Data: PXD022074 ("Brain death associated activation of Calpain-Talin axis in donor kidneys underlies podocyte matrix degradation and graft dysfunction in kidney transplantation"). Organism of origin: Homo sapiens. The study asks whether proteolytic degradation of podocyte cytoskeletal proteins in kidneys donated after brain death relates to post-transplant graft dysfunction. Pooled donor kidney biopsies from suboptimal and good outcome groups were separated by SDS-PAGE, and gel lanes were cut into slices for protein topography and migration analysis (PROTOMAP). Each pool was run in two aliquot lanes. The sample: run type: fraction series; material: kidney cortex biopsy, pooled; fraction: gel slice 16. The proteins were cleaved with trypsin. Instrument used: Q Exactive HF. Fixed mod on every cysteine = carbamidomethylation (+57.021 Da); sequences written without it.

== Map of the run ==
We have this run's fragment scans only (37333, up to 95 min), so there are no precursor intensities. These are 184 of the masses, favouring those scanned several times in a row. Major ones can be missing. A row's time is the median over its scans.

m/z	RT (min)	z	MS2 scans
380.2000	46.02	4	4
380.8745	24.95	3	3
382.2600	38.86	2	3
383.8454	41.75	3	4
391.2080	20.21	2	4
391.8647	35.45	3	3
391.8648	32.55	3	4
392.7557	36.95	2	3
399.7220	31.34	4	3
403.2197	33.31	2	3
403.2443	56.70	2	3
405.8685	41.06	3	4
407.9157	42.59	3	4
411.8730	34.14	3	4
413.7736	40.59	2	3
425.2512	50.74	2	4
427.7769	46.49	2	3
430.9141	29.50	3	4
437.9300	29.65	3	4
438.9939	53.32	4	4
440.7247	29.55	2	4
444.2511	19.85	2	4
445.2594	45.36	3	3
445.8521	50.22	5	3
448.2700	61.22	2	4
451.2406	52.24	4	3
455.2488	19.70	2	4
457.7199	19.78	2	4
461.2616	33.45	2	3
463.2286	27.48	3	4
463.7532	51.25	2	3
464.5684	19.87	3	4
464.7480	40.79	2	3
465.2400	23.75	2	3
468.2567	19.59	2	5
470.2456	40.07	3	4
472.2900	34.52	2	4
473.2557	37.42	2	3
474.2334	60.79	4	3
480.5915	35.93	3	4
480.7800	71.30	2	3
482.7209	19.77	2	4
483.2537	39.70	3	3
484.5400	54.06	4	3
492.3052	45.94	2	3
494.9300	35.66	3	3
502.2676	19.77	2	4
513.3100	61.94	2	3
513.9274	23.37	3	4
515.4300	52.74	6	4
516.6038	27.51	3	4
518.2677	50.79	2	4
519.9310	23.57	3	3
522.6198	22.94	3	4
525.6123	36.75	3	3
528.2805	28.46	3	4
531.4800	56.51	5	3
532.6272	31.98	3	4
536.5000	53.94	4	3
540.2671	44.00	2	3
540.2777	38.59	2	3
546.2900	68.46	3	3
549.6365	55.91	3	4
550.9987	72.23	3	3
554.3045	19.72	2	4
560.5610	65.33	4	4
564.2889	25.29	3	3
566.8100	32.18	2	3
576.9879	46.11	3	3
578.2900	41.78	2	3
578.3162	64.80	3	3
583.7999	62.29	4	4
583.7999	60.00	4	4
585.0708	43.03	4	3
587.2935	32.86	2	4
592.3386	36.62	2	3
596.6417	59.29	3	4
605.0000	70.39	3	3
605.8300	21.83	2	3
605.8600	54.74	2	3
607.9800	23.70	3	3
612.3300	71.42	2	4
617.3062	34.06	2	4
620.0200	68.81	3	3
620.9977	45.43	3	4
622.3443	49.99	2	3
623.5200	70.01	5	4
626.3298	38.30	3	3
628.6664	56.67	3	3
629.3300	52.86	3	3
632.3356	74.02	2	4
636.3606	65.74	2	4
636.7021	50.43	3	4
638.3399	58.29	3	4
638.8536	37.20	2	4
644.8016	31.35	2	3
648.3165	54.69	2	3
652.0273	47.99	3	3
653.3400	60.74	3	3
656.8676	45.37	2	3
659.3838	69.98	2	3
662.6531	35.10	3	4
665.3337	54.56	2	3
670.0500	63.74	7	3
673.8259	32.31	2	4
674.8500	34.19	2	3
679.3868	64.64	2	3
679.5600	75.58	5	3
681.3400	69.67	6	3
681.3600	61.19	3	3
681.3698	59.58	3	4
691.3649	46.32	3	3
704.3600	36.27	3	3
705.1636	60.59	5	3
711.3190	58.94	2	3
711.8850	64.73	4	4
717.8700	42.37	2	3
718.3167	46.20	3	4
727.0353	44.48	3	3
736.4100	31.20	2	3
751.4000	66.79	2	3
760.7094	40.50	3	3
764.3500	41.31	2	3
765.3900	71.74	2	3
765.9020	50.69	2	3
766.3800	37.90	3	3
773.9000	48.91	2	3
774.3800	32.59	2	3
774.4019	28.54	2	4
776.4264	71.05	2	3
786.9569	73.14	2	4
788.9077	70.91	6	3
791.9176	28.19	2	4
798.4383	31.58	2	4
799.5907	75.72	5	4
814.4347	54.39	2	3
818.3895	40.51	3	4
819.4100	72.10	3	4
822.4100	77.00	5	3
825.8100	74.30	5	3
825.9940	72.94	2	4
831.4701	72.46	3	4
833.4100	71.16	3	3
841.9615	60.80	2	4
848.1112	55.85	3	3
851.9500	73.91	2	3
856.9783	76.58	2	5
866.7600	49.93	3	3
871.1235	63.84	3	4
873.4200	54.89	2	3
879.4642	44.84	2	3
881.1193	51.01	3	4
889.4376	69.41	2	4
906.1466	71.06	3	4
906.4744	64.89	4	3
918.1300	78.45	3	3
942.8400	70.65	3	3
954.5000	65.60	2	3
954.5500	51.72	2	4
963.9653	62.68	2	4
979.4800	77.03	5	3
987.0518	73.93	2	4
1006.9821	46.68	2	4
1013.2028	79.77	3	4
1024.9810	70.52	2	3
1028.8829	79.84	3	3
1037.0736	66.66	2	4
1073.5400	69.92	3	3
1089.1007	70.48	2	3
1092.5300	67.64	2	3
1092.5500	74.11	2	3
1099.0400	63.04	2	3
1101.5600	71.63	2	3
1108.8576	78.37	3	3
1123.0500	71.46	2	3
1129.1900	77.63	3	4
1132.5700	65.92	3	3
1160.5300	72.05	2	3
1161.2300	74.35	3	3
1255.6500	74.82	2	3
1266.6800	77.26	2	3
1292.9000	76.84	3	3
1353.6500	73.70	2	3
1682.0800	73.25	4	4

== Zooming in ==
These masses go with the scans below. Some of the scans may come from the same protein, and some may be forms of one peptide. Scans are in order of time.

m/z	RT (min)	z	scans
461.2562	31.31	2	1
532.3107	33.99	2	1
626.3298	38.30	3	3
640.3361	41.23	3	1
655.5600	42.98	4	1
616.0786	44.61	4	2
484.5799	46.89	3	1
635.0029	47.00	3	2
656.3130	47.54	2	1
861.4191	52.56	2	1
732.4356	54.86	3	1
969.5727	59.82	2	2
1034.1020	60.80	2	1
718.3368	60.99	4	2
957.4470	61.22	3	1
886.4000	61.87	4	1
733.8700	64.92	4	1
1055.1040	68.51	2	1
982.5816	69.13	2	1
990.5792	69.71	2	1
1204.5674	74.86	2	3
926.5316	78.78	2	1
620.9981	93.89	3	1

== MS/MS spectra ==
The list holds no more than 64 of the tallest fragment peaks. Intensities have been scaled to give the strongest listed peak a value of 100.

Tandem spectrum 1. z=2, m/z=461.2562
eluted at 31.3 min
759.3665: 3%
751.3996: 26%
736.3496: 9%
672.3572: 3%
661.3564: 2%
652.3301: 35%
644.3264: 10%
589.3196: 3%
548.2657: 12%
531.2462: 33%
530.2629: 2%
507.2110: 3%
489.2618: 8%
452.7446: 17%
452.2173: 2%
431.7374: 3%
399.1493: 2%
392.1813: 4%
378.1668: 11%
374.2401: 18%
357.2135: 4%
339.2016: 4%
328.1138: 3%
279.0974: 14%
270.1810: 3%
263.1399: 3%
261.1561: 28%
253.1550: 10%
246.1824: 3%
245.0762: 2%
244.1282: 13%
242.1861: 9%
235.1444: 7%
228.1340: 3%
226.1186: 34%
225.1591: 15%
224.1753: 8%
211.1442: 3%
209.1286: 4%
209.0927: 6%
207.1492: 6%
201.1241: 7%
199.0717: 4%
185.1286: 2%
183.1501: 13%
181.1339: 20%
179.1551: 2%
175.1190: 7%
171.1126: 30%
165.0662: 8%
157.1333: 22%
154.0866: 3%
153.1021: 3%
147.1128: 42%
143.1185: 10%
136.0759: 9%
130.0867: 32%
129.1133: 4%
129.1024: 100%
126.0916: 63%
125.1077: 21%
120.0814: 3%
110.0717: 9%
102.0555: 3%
Fragment ions:
y1 +K 147.1128
y2 +N 261.1561
y3 +L 374.2401
y4 +D 489.2618
y5 +Y 652.3301
y6 +V 751.3996
b1 +[+42.0106]-K 171.1126
b2 +V 270.1810
b4 +YD 548.2657
b5 +L 661.3564
y1-H2O 129.1024
y1-NH3 130.0867
y2-NH3 244.1282
y3-NH3 357.2135
b2-NH3 253.1550
b4-H2O 530.2629
b4-NH3 531.2462
b5-NH3 644.3264
a1 143.1185
a2 242.1861
parent-NH3 2+ 452.7446
int. LN 228.1340
int. VY-CO 235.1444
int. VY 263.1399
int. YD 279.0974
int. VYD 378.1668
int. YDL 392.1813
imm. Y 136.0759
Best hit: [+42.0106]-KVYDLNK
Probability correct: 0.90
Other possibilities: none in contention

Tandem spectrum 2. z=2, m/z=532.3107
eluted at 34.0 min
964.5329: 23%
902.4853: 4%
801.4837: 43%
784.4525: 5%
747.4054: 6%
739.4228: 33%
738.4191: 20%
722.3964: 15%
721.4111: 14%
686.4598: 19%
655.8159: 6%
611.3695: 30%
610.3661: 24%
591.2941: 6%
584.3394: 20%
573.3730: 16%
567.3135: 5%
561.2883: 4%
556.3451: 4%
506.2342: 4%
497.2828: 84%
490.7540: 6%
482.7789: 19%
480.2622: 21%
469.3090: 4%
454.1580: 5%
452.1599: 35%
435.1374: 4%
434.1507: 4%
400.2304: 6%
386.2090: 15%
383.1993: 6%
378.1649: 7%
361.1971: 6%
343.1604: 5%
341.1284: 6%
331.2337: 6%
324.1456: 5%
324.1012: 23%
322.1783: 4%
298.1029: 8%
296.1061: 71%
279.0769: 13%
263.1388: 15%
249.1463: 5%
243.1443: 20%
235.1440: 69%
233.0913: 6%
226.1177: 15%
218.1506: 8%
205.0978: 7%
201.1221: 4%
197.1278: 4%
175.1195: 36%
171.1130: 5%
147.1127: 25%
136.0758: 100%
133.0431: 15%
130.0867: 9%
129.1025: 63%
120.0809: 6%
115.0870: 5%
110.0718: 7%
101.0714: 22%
Fragment ions:
y1 +K 147.1127
y2 +A 218.1506
y3 +I 331.2337
y5 +NK 573.3730
y6 +L 686.4598
y7 +D 801.4837
y8 +Y 964.5329
y8 2+ 482.7789
b2 +VY 263.1388
b3 +D 378.1649
y1-H2O 129.1025
y1-NH3 130.0867
y2-NH3 201.1221
y5-NH3 556.3451
y7-NH3 784.4525
a2 235.1440
int. DLN 343.1604
imm. Y 136.0758
Best hit: VYDLNKIAK
Probability correct: 0.99
Other possibilities: none in contention

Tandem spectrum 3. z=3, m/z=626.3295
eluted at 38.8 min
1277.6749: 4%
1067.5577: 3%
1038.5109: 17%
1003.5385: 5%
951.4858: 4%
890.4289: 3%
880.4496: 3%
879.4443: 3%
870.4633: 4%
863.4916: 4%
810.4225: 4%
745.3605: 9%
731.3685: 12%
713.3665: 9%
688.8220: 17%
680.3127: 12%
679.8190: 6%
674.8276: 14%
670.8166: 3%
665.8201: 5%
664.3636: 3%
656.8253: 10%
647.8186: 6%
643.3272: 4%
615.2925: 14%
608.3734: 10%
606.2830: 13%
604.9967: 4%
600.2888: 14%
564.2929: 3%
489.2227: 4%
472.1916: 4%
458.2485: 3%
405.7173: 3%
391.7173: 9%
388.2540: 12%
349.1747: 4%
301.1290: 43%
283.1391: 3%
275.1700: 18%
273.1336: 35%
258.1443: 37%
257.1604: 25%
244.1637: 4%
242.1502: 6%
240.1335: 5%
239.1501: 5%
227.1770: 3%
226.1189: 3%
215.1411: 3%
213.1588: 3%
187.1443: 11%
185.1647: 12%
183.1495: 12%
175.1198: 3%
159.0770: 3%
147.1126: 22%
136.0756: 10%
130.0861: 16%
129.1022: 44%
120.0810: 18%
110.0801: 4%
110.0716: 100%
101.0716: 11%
Fragment ions:
y1 +K 147.1126
y2 +Q 275.1700
y3 +I 388.2540
y8 863.4916
y10 +GM[+15.9949] 1067.5577
y12 +PI 1277.6749
y16 2+ 870.4633
b2 +HY 301.1290
b4 +GN 472.1916
b5 +K 600.2888
b6 2+ +P 349.1747
b7 +I 810.4225
b7 2+ 405.7173
b12 2+ 615.2925
b13 2+ +F 688.8220
b14 2+ +I 745.3605
y1-H2O 129.1022
y1-NH3 130.0861
y2-H2O 257.1604
y2-NH3 258.1443
b6-NH3 680.3127
b12-H2O 2+ 606.2830
b13-H2O 2+ 679.8190
a2 273.1336
parent-CH4SO 3+ 604.9967
int. GT 159.0770
int. II 227.1770
int. IQ 242.1502
imm. Q 101.0716
imm. H 110.0716
imm. F 120.0810
imm. Y 136.0756
Best hit: HYGNKPIGM[+15.9949]GGTFIIQK
Probability correct: 0.99
Other possibilities: none in contention

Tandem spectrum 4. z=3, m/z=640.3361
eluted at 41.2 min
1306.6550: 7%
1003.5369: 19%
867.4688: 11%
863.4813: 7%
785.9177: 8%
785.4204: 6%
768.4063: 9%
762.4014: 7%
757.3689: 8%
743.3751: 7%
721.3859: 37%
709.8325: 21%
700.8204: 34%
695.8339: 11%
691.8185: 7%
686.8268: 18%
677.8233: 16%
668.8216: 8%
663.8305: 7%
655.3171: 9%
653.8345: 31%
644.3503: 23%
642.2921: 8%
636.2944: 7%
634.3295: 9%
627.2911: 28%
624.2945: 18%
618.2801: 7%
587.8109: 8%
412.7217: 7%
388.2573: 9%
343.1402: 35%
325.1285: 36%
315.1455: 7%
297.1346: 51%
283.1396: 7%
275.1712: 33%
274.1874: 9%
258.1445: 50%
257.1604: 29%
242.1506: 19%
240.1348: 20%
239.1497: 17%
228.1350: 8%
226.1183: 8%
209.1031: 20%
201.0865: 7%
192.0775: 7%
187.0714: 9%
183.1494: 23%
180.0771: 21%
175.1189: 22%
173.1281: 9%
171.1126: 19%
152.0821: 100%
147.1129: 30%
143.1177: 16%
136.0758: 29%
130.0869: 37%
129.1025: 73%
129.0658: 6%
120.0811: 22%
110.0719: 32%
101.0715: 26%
Compared with scan 3, this peptide measures about 42.02 Da heavier. Shared peaks include that scan's y1, y2 and y3. Moved by the same mass, divided by the ion's charge: scan 3's b2 to 343.1402, b12 2+ to 636.2944, b13 2+ to 709.8325.
Fragment ions:
y1 +K 147.1129
y2 +Q 275.1712
y3 +I 388.2573
b1 +[+42.0106]-H 180.0771
b2 +Y 343.1402
b5 +GNK 642.2921
b12 2+ 636.2944
b13 2+ +F 709.8325
y1-H2O 129.1025
y1-NH3 130.0869
y2-H2O 257.1604
y2-NH3 258.1445
b2-H2O 325.1285
b5-H2O 624.2945
b12-H2O 2+ 627.2911
b13-H2O 2+ 700.8204
b14-H2O 2+ 757.3689
a1 152.0821
a2 315.1455
parent-H2O 3+ 634.3295
int. IG-CO 143.1177
int. IG 171.1126
int. IQ 242.1506
imm. Q 101.0715
imm. H 110.0719
imm. F 120.0811
imm. Y 136.0758
Best hit: [+42.0106]-HYGNKPIGM[+15.9949]GGTFIIQK
Probability correct: 0.90
Other possibilities: none in contention

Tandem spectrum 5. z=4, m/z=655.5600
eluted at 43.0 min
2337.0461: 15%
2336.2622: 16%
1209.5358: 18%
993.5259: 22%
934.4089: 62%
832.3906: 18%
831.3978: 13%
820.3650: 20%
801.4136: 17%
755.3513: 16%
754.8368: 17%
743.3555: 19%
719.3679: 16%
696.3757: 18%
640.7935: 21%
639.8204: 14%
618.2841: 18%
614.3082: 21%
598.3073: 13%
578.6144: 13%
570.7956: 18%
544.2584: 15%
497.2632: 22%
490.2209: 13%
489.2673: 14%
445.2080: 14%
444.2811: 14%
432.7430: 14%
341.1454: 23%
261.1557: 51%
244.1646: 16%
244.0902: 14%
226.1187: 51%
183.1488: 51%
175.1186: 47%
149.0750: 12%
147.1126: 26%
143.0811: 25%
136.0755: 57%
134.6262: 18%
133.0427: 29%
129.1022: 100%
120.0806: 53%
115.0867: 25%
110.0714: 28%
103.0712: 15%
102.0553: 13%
Fragment ions:
y1 +K 147.1126
y2 +N 261.1557
y4 +EV 489.2673
y7 +SDE 820.3650
y8 +N 934.4089
b6 696.3757
b8 2+ +PA 432.7430
b9 +E 993.5259
b9 2+ 497.2632
b10 2+ +F 570.7956
b11 2+ +S 614.3082
y1-H2O 129.1022
int. PAEF 445.2080
imm. E 102.0553
imm. H 110.0714
imm. F 120.0806
imm. C(cam) 133.0427
Best hit: VKSHIMPAEFSSCPLNSDEEVNK at M+1
Probability correct: 0.90
Other possibilities: none in contention

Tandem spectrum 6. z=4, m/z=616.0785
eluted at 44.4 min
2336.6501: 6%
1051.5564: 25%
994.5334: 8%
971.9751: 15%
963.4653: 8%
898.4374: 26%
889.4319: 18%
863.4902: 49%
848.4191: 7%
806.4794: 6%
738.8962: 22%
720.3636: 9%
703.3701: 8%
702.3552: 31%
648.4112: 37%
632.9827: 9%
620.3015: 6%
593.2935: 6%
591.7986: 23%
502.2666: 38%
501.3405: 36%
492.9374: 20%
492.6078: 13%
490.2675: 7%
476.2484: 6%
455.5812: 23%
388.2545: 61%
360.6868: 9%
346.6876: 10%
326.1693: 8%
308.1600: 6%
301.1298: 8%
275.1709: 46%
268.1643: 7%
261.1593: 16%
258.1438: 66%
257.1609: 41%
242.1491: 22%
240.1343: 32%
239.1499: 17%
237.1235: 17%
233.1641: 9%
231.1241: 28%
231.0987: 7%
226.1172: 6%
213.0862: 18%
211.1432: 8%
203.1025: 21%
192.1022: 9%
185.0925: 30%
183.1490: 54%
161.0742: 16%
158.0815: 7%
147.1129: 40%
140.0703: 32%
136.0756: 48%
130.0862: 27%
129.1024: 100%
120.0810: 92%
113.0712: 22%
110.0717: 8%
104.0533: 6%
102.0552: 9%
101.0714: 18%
Relative to scan 3, this peptide measures about 584.32 Da heavier. Recurring here: scan 3's y1, y2, y3 and y8.
Fragment ions:
y1 +K 147.1129
y2 +Q 275.1709
y3 +I 388.2545
y4 +I 501.3405
y5 +F 648.4112
y7 +GT 806.4794
y8 +G 863.4902
y9 +M 994.5334
y10 +G 1051.5564
b2 +ET 231.0987
y1-H2O 129.1024
y1-NH3 130.0862
y2-H2O 257.1609
y2-NH3 258.1438
b2-H2O 213.0862
b3-H2O 326.1693
b6-H2O 720.3636
b6-H2O 2+ 360.6868
b10-H2O 2+ 591.7986
b16-NH3 2+ 848.4191
b17-H2O 2+ 898.4374
b18-H2O 2+ 971.9751
a1 102.0552
a2 203.1025
int. PI-CO 183.1490
int. PI 211.1432
int. FI-CO 233.1641
int. IQ 242.1491
int. FI 261.1593
int. PIG 268.1643
int. HY 301.1298
imm. Q 101.0714
imm. M 104.0533
imm. H 110.0717
imm. F 120.0810
imm. Y 136.0756
Best hit: ETLEKHYGNKPIGMGGTFIIQK
Probability correct: 0.90
Other possibilities: none in contention

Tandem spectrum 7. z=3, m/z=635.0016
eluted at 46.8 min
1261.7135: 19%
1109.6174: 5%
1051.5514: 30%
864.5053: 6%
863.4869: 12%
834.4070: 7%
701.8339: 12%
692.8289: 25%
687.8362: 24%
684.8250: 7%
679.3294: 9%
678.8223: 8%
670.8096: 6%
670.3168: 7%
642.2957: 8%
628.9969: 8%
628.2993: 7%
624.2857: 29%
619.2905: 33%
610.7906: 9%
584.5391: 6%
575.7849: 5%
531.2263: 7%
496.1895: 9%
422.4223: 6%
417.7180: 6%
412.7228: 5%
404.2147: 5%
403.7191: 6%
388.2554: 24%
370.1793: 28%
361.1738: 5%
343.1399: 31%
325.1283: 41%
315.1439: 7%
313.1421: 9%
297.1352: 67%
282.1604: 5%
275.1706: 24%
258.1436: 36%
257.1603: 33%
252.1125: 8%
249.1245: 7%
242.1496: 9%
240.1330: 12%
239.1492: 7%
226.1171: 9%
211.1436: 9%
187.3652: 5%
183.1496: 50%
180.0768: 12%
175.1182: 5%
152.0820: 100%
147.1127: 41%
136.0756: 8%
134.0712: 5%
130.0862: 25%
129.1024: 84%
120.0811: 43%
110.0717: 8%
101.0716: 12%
Against scan 4, this peptide measures about 16.00 Da lighter. Shared peaks include that scan's b1, b2, b5, y1, y2 and y3. Moved by the same mass, divided by the ion's charge: scan 4's b12 2+ to 628.2993, b13 2+ to 701.8339.
Fragment ions:
y1 +K 147.1127
y2 +Q 275.1706
y3 +I 388.2554
y8 863.4869
y10 +GM 1051.5514
y12 +PI 1261.7135
b1 +[+42.0106]-H 180.0768
b2 +Y 343.1399
b5 +GNK 642.2957
b6 2+ +P 370.1793
b12 2+ 628.2993
b13 2+ +F 701.8339
y1-H2O 129.1024
y1-NH3 130.0862
y2-H2O 257.1603
y2-NH3 258.1436
b2-H2O 325.1283
b4-H2O 496.1895
b5-H2O 624.2857
b5-NH3 2+ 313.1421
b6-H2O 2+ 361.1738
b7-H2O 2+ 417.7180
b12-H2O 2+ 619.2905
b13-H2O 2+ 692.8289
a1 152.0820
a2 315.1439
parent-H2O 3+ 628.9969
int. PI-CO 183.1496
int. PI 211.1436
int. IQ 242.1496
int. TF 249.1245
imm. Q 101.0716
imm. H 110.0717
imm. F 120.0811
imm. Y 136.0756
Best hit: [+42.0106]-HYGNKPIGMGGTFIIQK
Probability correct: 0.90
Other possibilities: none in contention

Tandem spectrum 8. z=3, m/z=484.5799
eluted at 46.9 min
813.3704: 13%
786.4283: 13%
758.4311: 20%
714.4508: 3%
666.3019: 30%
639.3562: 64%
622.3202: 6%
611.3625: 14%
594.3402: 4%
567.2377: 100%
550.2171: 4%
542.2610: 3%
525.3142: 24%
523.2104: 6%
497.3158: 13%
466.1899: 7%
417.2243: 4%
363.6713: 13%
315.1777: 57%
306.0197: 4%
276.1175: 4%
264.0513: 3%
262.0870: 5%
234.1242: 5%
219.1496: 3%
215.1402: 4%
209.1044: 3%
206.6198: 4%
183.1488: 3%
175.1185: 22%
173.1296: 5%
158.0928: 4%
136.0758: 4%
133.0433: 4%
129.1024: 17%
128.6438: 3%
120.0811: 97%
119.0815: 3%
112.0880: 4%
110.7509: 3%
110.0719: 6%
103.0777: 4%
Fragment ions:
y1 +R 175.1185
y3 +CM 466.1899
y4 +T 567.2377
y5 +V 666.3019
y6 +F 813.3704
b3 +RTG 315.1777
b3 2+ 158.0928
b4 2+ +P 206.6198
b5 +L 525.3142
b6 +N 639.3562
b7 +F 786.4283
y4-NH3 550.2171
a5 497.3158
a6 611.3625
a7 758.4311
int. TC 262.0870
imm. R-NH3 112.0880
imm. F 120.0811
imm. C(cam) 133.0433
Best hit: RTGPLNFVTCMR
Probability correct: 0.99
Other possibilities: none in contention

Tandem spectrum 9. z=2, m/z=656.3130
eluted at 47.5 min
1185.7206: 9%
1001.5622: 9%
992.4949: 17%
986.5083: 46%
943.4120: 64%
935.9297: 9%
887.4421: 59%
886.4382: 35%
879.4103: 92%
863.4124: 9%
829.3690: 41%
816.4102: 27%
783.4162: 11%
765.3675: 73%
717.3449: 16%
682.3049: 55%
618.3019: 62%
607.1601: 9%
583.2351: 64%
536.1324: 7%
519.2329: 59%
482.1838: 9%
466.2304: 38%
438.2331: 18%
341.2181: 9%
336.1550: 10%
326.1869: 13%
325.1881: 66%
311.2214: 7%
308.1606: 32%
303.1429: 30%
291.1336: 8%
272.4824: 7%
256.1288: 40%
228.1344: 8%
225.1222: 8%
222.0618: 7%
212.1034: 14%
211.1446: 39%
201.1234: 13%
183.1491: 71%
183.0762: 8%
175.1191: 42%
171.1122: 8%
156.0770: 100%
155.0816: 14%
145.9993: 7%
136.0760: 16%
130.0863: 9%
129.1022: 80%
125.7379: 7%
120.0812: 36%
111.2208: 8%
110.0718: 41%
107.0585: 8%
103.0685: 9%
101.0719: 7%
Fragment ions:
y1 +R 175.1191
y3 +CM[+15.9949] 482.1838
y4 +T 583.2351
y5 +V 682.3049
y6 +F 829.3690
y7 +N 943.4120
b3 +TGP 256.1288
y4-CH4SO 519.2329
y5-CH4SO 618.3019
y6-CH4SO 765.3675
y7-CH4SO 879.4103
y8-CH4SO 992.4949
b5-NH3 466.2304
a3 228.1344
int. PLN 325.1881
imm. F 120.0812
Best hit: TGPLNFVTCM[+15.9949]R
Probability correct: 0.99
Other possibilities: none in contention

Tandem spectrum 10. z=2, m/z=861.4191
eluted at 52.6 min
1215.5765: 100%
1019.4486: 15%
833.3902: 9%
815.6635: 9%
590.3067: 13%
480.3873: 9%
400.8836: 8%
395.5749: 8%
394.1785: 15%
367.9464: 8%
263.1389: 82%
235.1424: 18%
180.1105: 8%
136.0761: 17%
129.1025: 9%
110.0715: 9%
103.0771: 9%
Fragment ions:
y4 590.3067
y6 +QD 833.3902
y8 +AD 1019.4486
y10 +PV 1215.5765
b2 +YV 263.1389
b3 +M 394.1785
a2 235.1424
imm. Y 136.0761
Best hit: YVMLPVADQDQCIR[+14.0157]
Probability correct: 0.30
Other possibilities: YVMLPVADQD[+14.0157]QCIR (confidence 0.10)
These differ only in where the modification sits.

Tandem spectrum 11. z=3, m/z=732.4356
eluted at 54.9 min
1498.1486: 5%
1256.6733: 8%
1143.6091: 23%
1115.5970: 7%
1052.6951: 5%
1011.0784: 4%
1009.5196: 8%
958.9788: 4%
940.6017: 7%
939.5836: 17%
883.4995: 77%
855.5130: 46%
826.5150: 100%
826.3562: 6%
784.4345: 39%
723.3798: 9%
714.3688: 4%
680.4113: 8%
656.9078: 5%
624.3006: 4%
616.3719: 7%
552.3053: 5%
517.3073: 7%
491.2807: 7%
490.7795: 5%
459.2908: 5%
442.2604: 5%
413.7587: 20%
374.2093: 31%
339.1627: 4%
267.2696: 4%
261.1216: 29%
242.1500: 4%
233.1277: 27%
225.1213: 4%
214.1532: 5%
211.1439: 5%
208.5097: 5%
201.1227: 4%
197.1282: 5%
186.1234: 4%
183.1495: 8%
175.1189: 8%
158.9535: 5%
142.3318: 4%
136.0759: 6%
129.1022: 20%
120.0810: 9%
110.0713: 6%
Fragment ions:
y4 517.3073
y5 +V 616.3719
y7 +PL 826.5150
y7 2+ 413.7587
y8 +L 939.5836
y9 +L 1052.6951
y11 2+ +PY 656.9078
b3 2+ +TRI 186.1234
b8 784.4345
b9 +V 883.4995
b9 2+ 442.2604
b10 2+ +P 490.7795
b11 +Y 1143.6091
y1-H2O 129.1022
int. LP-CO 183.1495
int. VP 197.1282
int. LP 211.1439
int. PY-CO 233.1277
int. PY 261.1216
int. PYL 374.2093
int. PLVNQK 680.4113
imm. Y 136.0759
Best hit: TRIAEVGGVPYLLPLVNQKK
Probability correct: 0.90
Other possibilities: none in contention

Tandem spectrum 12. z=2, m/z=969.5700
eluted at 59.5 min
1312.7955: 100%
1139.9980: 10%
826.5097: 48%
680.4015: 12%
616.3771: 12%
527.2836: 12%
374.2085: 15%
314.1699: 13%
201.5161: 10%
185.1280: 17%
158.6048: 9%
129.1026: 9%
Compared with scan 11, this peptide measures about 257.16 Da lighter. Shared peaks include that scan's y5 and y7. Moved by the same mass: that scan's b8 to 527.2836 (b6 here).
Fragment ions:
y5 616.3771
y7 +PL 826.5097
y11 1312.7955
b2 +IA 185.1280
b3 +E 314.1699
b6 +VGG 527.2836
y1-H2O 129.1026
int. PYL 374.2085
Best hit: IAEVGGVPYLLPLVNQKK
Probability correct: 0.90
Other possibilities: none in contention

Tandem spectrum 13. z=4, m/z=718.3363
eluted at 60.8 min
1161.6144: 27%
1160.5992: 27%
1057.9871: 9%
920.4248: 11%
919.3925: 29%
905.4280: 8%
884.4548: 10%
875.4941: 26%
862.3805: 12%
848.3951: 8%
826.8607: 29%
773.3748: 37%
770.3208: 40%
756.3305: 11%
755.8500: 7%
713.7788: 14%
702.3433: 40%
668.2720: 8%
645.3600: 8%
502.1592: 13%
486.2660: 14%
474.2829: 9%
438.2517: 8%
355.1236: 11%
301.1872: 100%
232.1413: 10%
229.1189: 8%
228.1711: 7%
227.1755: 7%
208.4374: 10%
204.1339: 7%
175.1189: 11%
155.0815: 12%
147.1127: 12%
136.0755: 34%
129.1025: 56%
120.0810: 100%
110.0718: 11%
Fragment ions:
y1 +K 147.1127
y2 +G 204.1339
y3 +P 301.1872
y5 +GQ 486.2660
y7 +SE 702.3433
y8 +A 773.3748
b5 668.2720
b11 2+ 713.7788
b12 2+ +L 770.3208
b13 2+ +L 826.8607
b14 2+ +A 862.3805
y1-H2O 129.1025
int. PG 155.0815
int. LL 227.1755
imm. H 110.0718
imm. F 120.0810
imm. Y 136.0755
Best hit: YSEKCHDFQCALLANLFASEGQPGK
Probability correct: 0.99
Other possibilities: none in contention

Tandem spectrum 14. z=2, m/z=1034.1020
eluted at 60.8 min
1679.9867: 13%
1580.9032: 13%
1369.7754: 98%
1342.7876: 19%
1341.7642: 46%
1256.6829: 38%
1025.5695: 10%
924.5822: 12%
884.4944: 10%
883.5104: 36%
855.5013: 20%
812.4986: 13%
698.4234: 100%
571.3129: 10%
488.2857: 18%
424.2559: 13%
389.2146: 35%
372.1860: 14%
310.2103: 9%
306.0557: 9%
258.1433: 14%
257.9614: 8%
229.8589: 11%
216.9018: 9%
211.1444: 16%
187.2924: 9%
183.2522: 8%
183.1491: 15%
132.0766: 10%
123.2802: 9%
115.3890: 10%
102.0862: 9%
Against scan 11, this peptide measures about 128.10 Da lighter. Shared peaks include scan 11's b9. Moved by the same mass: scan 11's y4 to 389.2146 (y3 here), y5 to 488.2857 (y4 here), y7 to 698.4234 (y6 here), y9 to 924.5822 (y8 here).
Fragment ions:
y3 +NQK 389.2146
y4 +V 488.2857
y6 +PL 698.4234
y8 +LL 924.5822
b5 571.3129
b9 883.5104
b12 +PYL 1256.6829
b13 +L 1369.7754
y2-NH3 258.1433
y3-NH3 372.1860
a9 855.5013
parent-NH3 2+ 1025.5695
int. LP-CO 183.1491
int. LP 211.1444
int. PLV 310.2103
int. PLVN 424.2559
Best hit: TRIAEVGGVPYLLPLVNQK
Probability correct: 0.90
Other possibilities: none in contention

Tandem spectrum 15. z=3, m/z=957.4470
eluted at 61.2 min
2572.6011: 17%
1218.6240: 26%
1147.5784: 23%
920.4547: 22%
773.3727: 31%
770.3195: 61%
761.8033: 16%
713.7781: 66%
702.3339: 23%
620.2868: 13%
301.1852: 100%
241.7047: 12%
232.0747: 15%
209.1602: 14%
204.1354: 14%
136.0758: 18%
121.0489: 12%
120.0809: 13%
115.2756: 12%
The same neutral mass as scan 13, in a different charge state and at about the same time. Shared peaks include that scan's b11 2+, b12 2+, y2, y3, y7 and y8.
Fragment ions:
y2 +GK 204.1354
y3 +P 301.1852
y7 702.3339
y8 +A 773.3727
y9 +F 920.4547
y11 +NL 1147.5784
y12 +A 1218.6240
b11 2+ 713.7781
b12 2+ +L 770.3195
b12-NH3 2+ 761.8033
int. CA 232.0747
imm. F 120.0809
imm. Y 136.0758
Best hit: YSEKCHDFQCALLANLFASEGQPGK
Probability correct: 0.90
Other possibilities: none in contention

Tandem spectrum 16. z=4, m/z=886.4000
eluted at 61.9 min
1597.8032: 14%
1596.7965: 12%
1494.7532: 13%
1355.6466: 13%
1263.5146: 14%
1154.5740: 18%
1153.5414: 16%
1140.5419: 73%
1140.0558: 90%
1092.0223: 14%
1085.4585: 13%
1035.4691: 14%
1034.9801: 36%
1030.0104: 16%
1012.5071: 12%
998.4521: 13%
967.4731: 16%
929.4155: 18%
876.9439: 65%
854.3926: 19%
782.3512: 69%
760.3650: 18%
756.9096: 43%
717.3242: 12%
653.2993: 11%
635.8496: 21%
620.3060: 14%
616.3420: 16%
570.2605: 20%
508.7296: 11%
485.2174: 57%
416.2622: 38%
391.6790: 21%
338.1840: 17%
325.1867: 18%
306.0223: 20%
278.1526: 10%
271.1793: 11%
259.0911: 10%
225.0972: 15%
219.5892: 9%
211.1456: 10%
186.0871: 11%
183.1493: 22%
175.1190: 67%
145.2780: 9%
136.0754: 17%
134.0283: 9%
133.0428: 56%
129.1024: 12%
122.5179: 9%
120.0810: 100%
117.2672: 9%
Fragment ions:
y2 +MK 278.1526
y4 +YE 570.2605
y5 +F 717.3242
y6 +H 854.3926
y7 +L 967.4731
y8 +W 1153.5414
y11 +VNK 1494.7532
y16 2+ 1035.4691
y17 2+ +L 1092.0223
y18 2+ +P 1140.5419
b2 +SH 225.0972
b3 +I 338.1840
b4 +M[+15.9949] 485.2174
b6 +PA 653.2993
b7 +E 782.3512
b7 2+ 391.6790
b8 +F 929.4155
b9 2+ +S 508.7296
b11 +SC 1263.5146
y1-H2O 129.1024
b9-H2O 998.4521
b10-H2O 1085.4585
int. PL-CO 183.1493
int. PL 211.1456
int. EE 259.0911
imm. F 120.0810
imm. C(cam) 133.0428
imm. Y 136.0754
Best hit: SHIM[+15.9949]PAEFSSCPLN[+0.9840]SDEEVNKWLHFYEMK
Probability correct: 0.55
Other possibilities: SHIM[+15.9949]PAEFSSCPLNSDEEVNKWLHFYEMK at M+1 (confidence 0.25); SHIM[+15.9949]PAEFSSCPLNSDEEVN[+0.9840]KWLHFYEMK (confidence 0.10)

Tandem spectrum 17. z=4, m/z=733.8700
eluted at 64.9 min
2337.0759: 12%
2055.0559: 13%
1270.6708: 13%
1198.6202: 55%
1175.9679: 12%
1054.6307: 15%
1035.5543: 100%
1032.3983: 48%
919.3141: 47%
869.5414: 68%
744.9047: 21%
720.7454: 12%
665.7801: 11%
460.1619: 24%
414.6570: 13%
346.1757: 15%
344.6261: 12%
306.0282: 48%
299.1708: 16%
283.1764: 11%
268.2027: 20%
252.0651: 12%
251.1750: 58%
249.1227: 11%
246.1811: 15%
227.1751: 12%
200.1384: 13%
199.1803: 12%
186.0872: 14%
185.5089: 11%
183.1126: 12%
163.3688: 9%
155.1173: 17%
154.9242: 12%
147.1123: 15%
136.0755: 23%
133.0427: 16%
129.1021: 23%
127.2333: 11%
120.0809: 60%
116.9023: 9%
Fragment ions:
y1 +K 147.1123
y2 +V 246.1811
y8 869.5414
y10 +GQ 1054.6307
y14 2+ 744.9047
b5 2+ 344.6261
b7 +CA 919.3141
b7 2+ 460.1619
b8 +L 1032.3983
b11 2+ +LAN 665.7801
y1-H2O 129.1021
a1 133.0427
int. PGK 283.1764
int. LAN 299.1708
imm. F 120.0809
Best hit: CHDFQCALLANLFASEGQPGKVIEVK at M+1
Probability correct: 0.90
Other possibilities: none in contention

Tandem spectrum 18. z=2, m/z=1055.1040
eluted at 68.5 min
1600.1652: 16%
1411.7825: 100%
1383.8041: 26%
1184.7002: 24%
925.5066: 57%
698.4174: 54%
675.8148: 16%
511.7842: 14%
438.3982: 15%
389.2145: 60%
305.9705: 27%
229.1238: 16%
Fragment ions:
y3 +NQK 389.2145
y6 +PLV 698.4174
y10 1184.7002
b9 925.5066
b10 2+ +P 511.7842
b13 +YLL 1411.7825
a13 1383.8041
Best hit: [+42.0106]-TRIAEVGGVPYLLPLVNQK
Probability correct: 0.25
Other possibilities: none in contention

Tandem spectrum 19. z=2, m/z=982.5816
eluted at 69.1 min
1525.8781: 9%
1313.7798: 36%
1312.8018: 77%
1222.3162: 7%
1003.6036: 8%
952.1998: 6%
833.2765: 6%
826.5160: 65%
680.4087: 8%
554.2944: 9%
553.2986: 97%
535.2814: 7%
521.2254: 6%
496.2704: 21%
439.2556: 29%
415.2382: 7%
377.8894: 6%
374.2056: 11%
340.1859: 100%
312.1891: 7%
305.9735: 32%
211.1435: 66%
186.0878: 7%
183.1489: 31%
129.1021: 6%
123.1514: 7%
Fragment ions:
y7 826.5160
y11 1312.8018
b2 +[+26.0157]-IA 211.1435
b3 +E 340.1859
b4 +V 439.2556
b6 +GG 553.2986
y1-H2O 129.1021
a2 183.1489
a3 312.1891
int. PYL 374.2056
int. PLVNQK 680.4087
Best hit: [+26.0157]-IAEVGGVPYLLPLVNQKK
Probability correct: 0.40
Other possibilities: none in contention

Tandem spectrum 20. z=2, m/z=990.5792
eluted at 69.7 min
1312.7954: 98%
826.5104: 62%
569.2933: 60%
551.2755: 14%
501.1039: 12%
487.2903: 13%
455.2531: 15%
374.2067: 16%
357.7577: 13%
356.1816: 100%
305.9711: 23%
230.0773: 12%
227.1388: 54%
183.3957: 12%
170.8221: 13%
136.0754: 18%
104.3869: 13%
Fragment ions:
y7 826.5104
y11 1312.7954
b2 +[+42.0106]-IA 227.1388
b3 +E 356.1816
b4 +V 455.2531
b6 +GG 569.2933
int. PYL 374.2067
int. PYLL 487.2903
imm. Y 136.0754
Best hit: [+42.0106]-IAEVGGVPYLLPLVNQKK
Probability correct: 0.40
Other possibilities: none in contention

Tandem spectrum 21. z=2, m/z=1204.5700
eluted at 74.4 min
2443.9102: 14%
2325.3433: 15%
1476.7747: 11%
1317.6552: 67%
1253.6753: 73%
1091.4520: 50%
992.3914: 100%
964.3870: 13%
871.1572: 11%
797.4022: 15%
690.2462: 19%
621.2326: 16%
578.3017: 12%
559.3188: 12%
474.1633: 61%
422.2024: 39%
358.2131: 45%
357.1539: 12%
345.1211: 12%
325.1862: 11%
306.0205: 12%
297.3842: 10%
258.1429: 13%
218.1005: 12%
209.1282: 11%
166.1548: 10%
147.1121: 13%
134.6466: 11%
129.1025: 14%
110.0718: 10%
Fragment ions:
y1 +K 147.1121
y3 +M[+15.9949]Q 422.2024
y5 +GV 578.3017
y12 1317.6552
b3 +[+42.0106]-ACA 345.1211
b4 +E 474.1633
b5 +F 621.2326
b8 +SFH 992.3914
b9 +V 1091.4520
y1-H2O 129.1025
y2-NH3 258.1429
y12-CH4SO 1253.6753
b6-H2O 690.2462
a8 964.3870
imm. H 110.0718
Best hit: [+42.0106]-ACAEFSFHVPSLEELAGVM[+15.9949]QK
Probability correct: 0.90
Other possibilities: none in contention

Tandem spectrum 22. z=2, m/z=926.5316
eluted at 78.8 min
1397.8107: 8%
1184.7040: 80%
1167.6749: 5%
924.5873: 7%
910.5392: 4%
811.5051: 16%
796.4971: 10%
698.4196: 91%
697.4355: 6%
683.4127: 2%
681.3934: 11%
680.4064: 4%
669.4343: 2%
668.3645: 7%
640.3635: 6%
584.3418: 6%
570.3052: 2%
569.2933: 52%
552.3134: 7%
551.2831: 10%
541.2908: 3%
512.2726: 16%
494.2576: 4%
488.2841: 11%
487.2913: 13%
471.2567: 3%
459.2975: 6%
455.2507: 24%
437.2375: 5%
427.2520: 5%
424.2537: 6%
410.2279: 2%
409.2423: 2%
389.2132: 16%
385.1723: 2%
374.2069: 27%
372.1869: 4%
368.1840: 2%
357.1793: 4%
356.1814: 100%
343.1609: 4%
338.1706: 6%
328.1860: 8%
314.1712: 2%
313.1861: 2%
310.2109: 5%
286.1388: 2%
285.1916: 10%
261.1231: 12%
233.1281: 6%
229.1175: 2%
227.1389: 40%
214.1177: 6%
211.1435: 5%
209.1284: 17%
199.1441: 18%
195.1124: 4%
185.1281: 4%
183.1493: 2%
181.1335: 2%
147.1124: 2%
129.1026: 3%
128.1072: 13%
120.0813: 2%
Against scan 14, this peptide measures about 215.14 Da lighter. The peaks in common include scan 14's y3, y4, y6 and y8. Moved by the same mass: that scan's b5 to 356.1814 (b3 here), b9 to 668.3645 (b7 here).
Fragment ions:
y1 +K 147.1124
y3 +NQ 389.2132
y4 +V 488.2841
y6 +PL 698.4196
y7 +L 811.5051
y8 +L 924.5873
y10 +PY 1184.7040
y13 +GGV 1397.8107
b2 +[+42.0106]-IA 227.1389
b3 +E 356.1814
b4 +V 455.2507
b5 +G 512.2726
b6 +G 569.2933
b7 +V 668.3645
y1-H2O 129.1026
y3-NH3 372.1869
y4-NH3 471.2567
y5-NH3 584.3418
y6-NH3 681.3934
y10-NH3 1167.6749
b2-H2O 209.1284
b3-H2O 338.1706
b4-H2O 437.2375
b5-H2O 494.2576
b6-H2O 551.2831
a1 128.1072
a2 199.1441
a3 328.1860
a4 427.2520
a7 640.3635
int. LP-CO 183.1493
int. LP 211.1435
int. VN 214.1177
int. EV 229.1175
int. PY-CO 233.1281
int. PY 261.1231
int. EVG 286.1388
int. PLV 310.2109
int. VGGV 313.1861
int. EVGG 343.1609
int. AEVG 357.1793
int. PYL 374.2069
int. PLVN 424.2537
int. PYLL 487.2913
int. PLVNQ 552.3134
Best hit: [+42.0106]-IAEVGGVPYLLPLVNQK
Probability correct: 0.85
Other possibilities: none in contention

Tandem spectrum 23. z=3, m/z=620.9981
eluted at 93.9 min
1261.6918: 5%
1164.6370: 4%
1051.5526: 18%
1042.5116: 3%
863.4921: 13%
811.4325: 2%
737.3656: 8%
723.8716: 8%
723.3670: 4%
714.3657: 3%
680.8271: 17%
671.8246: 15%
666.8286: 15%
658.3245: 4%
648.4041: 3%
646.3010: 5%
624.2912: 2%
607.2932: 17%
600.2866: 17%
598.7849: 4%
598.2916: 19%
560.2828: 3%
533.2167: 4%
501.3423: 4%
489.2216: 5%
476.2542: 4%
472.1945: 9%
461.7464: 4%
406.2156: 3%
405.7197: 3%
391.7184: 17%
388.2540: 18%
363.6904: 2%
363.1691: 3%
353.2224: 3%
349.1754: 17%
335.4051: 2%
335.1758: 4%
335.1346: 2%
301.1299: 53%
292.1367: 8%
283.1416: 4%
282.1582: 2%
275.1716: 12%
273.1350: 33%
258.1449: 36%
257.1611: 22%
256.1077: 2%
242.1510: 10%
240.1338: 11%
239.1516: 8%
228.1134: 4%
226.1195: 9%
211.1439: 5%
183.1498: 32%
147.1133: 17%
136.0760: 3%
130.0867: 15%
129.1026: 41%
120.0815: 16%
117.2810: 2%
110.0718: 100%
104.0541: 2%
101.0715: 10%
Compared with scan 3, the neutral mass is about 15.99 Da lighter. The peaks in common include that scan's b4, b5, b6 2+, b7 2+, y1, y2, y3 and y8. Moved by the same mass, divided by the ion's charge: that scan's b12 2+ to 607.2932, b13 2+ to 680.8271, b14 2+ to 737.3656, y10 to 1051.5526, y12 to 1261.6918.
Fragment ions:
y1 +K 147.1133
y2 +Q 275.1716
y3 +I 388.2540
y4 +I 501.3423
y5 +F 648.4041
y8 +GGT 863.4921
y10 +GM 1051.5526
y11 +I 1164.6370
y12 +P 1261.6918
b2 +HY 301.1299
b4 +GN 472.1945
b5 +K 600.2866
b6 2+ +P 349.1754
b7 2+ +I 405.7197
b12 2+ 607.2932
b13 2+ +F 680.8271
b14 2+ +I 737.3656
y1-H2O 129.1026
y1-NH3 130.0867
y2-H2O 257.1611
y2-NH3 258.1449
b5-NH3 2+ 292.1367
b12-H2O 2+ 598.2916
b12-NH3 2+ 598.7849
b13-H2O 2+ 671.8246
a2 273.1350
int. PI-CO 183.1498
int. PI 211.1439
int. IQ 242.1510
int. YGN 335.1346
int. GGTF 363.1691
imm. Q 101.0715
imm. M 104.0541
imm. H 110.0718
imm. F 120.0815
imm. Y 136.0760
Best hit: HYGNKPIGMGGTFIIQK
Probability correct: 0.99
Other possibilities: none in contention

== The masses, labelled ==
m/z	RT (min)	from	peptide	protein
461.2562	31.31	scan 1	[+42.0106]-KVYDLNK	C11orf54
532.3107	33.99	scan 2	VYDLNKIAK	C11orf54
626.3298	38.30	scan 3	HYGNKPIGM[+15.9949]GGTFIIQK	C11orf54
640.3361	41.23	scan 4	[+42.0106]-HYGNKPIGM[+15.9949]GGTFIIQK	C11orf54
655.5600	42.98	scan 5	VKSHIMPAEFSSCPLNSDEEVNK at M+1	C11orf54
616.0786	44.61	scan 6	ETLEKHYGNKPIGMGGTFIIQK	C11orf54
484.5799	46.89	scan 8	RTGPLNFVTCMR	C11orf54
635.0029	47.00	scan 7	[+42.0106]-HYGNKPIGMGGTFIIQK	C11orf54
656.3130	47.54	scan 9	TGPLNFVTCM[+15.9949]R	C11orf54
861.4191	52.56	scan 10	YVMLPVADQDQCIR[+14.0157] (only a guess)	HP, if the peptide is right
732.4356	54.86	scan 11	TRIAEVGGVPYLLPLVNQKK	C11orf54
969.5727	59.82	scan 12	IAEVGGVPYLLPLVNQKK	C11orf54
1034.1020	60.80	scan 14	TRIAEVGGVPYLLPLVNQK	C11orf54
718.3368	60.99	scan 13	YSEKCHDFQCALLANLFASEGQPGK	C11orf54
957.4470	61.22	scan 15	YSEKCHDFQCALLANLFASEGQPGK	C11orf54
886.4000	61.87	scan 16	SHIM[+15.9949]PAEFSSCPLN[+0.9840]SDEEVNKWLHFYEMK (modification uncertain)	C11orf54
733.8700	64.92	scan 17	CHDFQCALLANLFASEGQPGKVIEVK at M+1	C11orf54
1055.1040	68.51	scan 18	[+42.0106]-TRIAEVGGVPYLLPLVNQK (only a guess)	C11orf54, if the peptide is right
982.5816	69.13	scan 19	[+26.0157]-IAEVGGVPYLLPLVNQKK (only a guess)	C11orf54, if the peptide is right
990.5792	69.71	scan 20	[+42.0106]-IAEVGGVPYLLPLVNQKK (only a guess)	C11orf54, if the peptide is right
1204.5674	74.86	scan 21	[+42.0106]-ACAEFSFHVPSLEELAGVM[+15.9949]QK	C11orf54
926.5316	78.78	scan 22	[+42.0106]-IAEVGGVPYLLPLVNQK	C11orf54
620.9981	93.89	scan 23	HYGNKPIGMGGTFIIQK	C11orf54

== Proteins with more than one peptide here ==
- Scans 1, 2, 3, 4, 5, 6, 7, 8, 9, 11, 12, 13, 14, 15, 16, 17, 21, 22 and 23: 15 peptides of Ester hydrolase C11orf54 (C11orf54, Q9H0W9). These scans cover residues 2-22, 57-85, 145-174, 178-211 and 214-244 of its 315 residues. Scans 18, 19 and 20 may belong here too.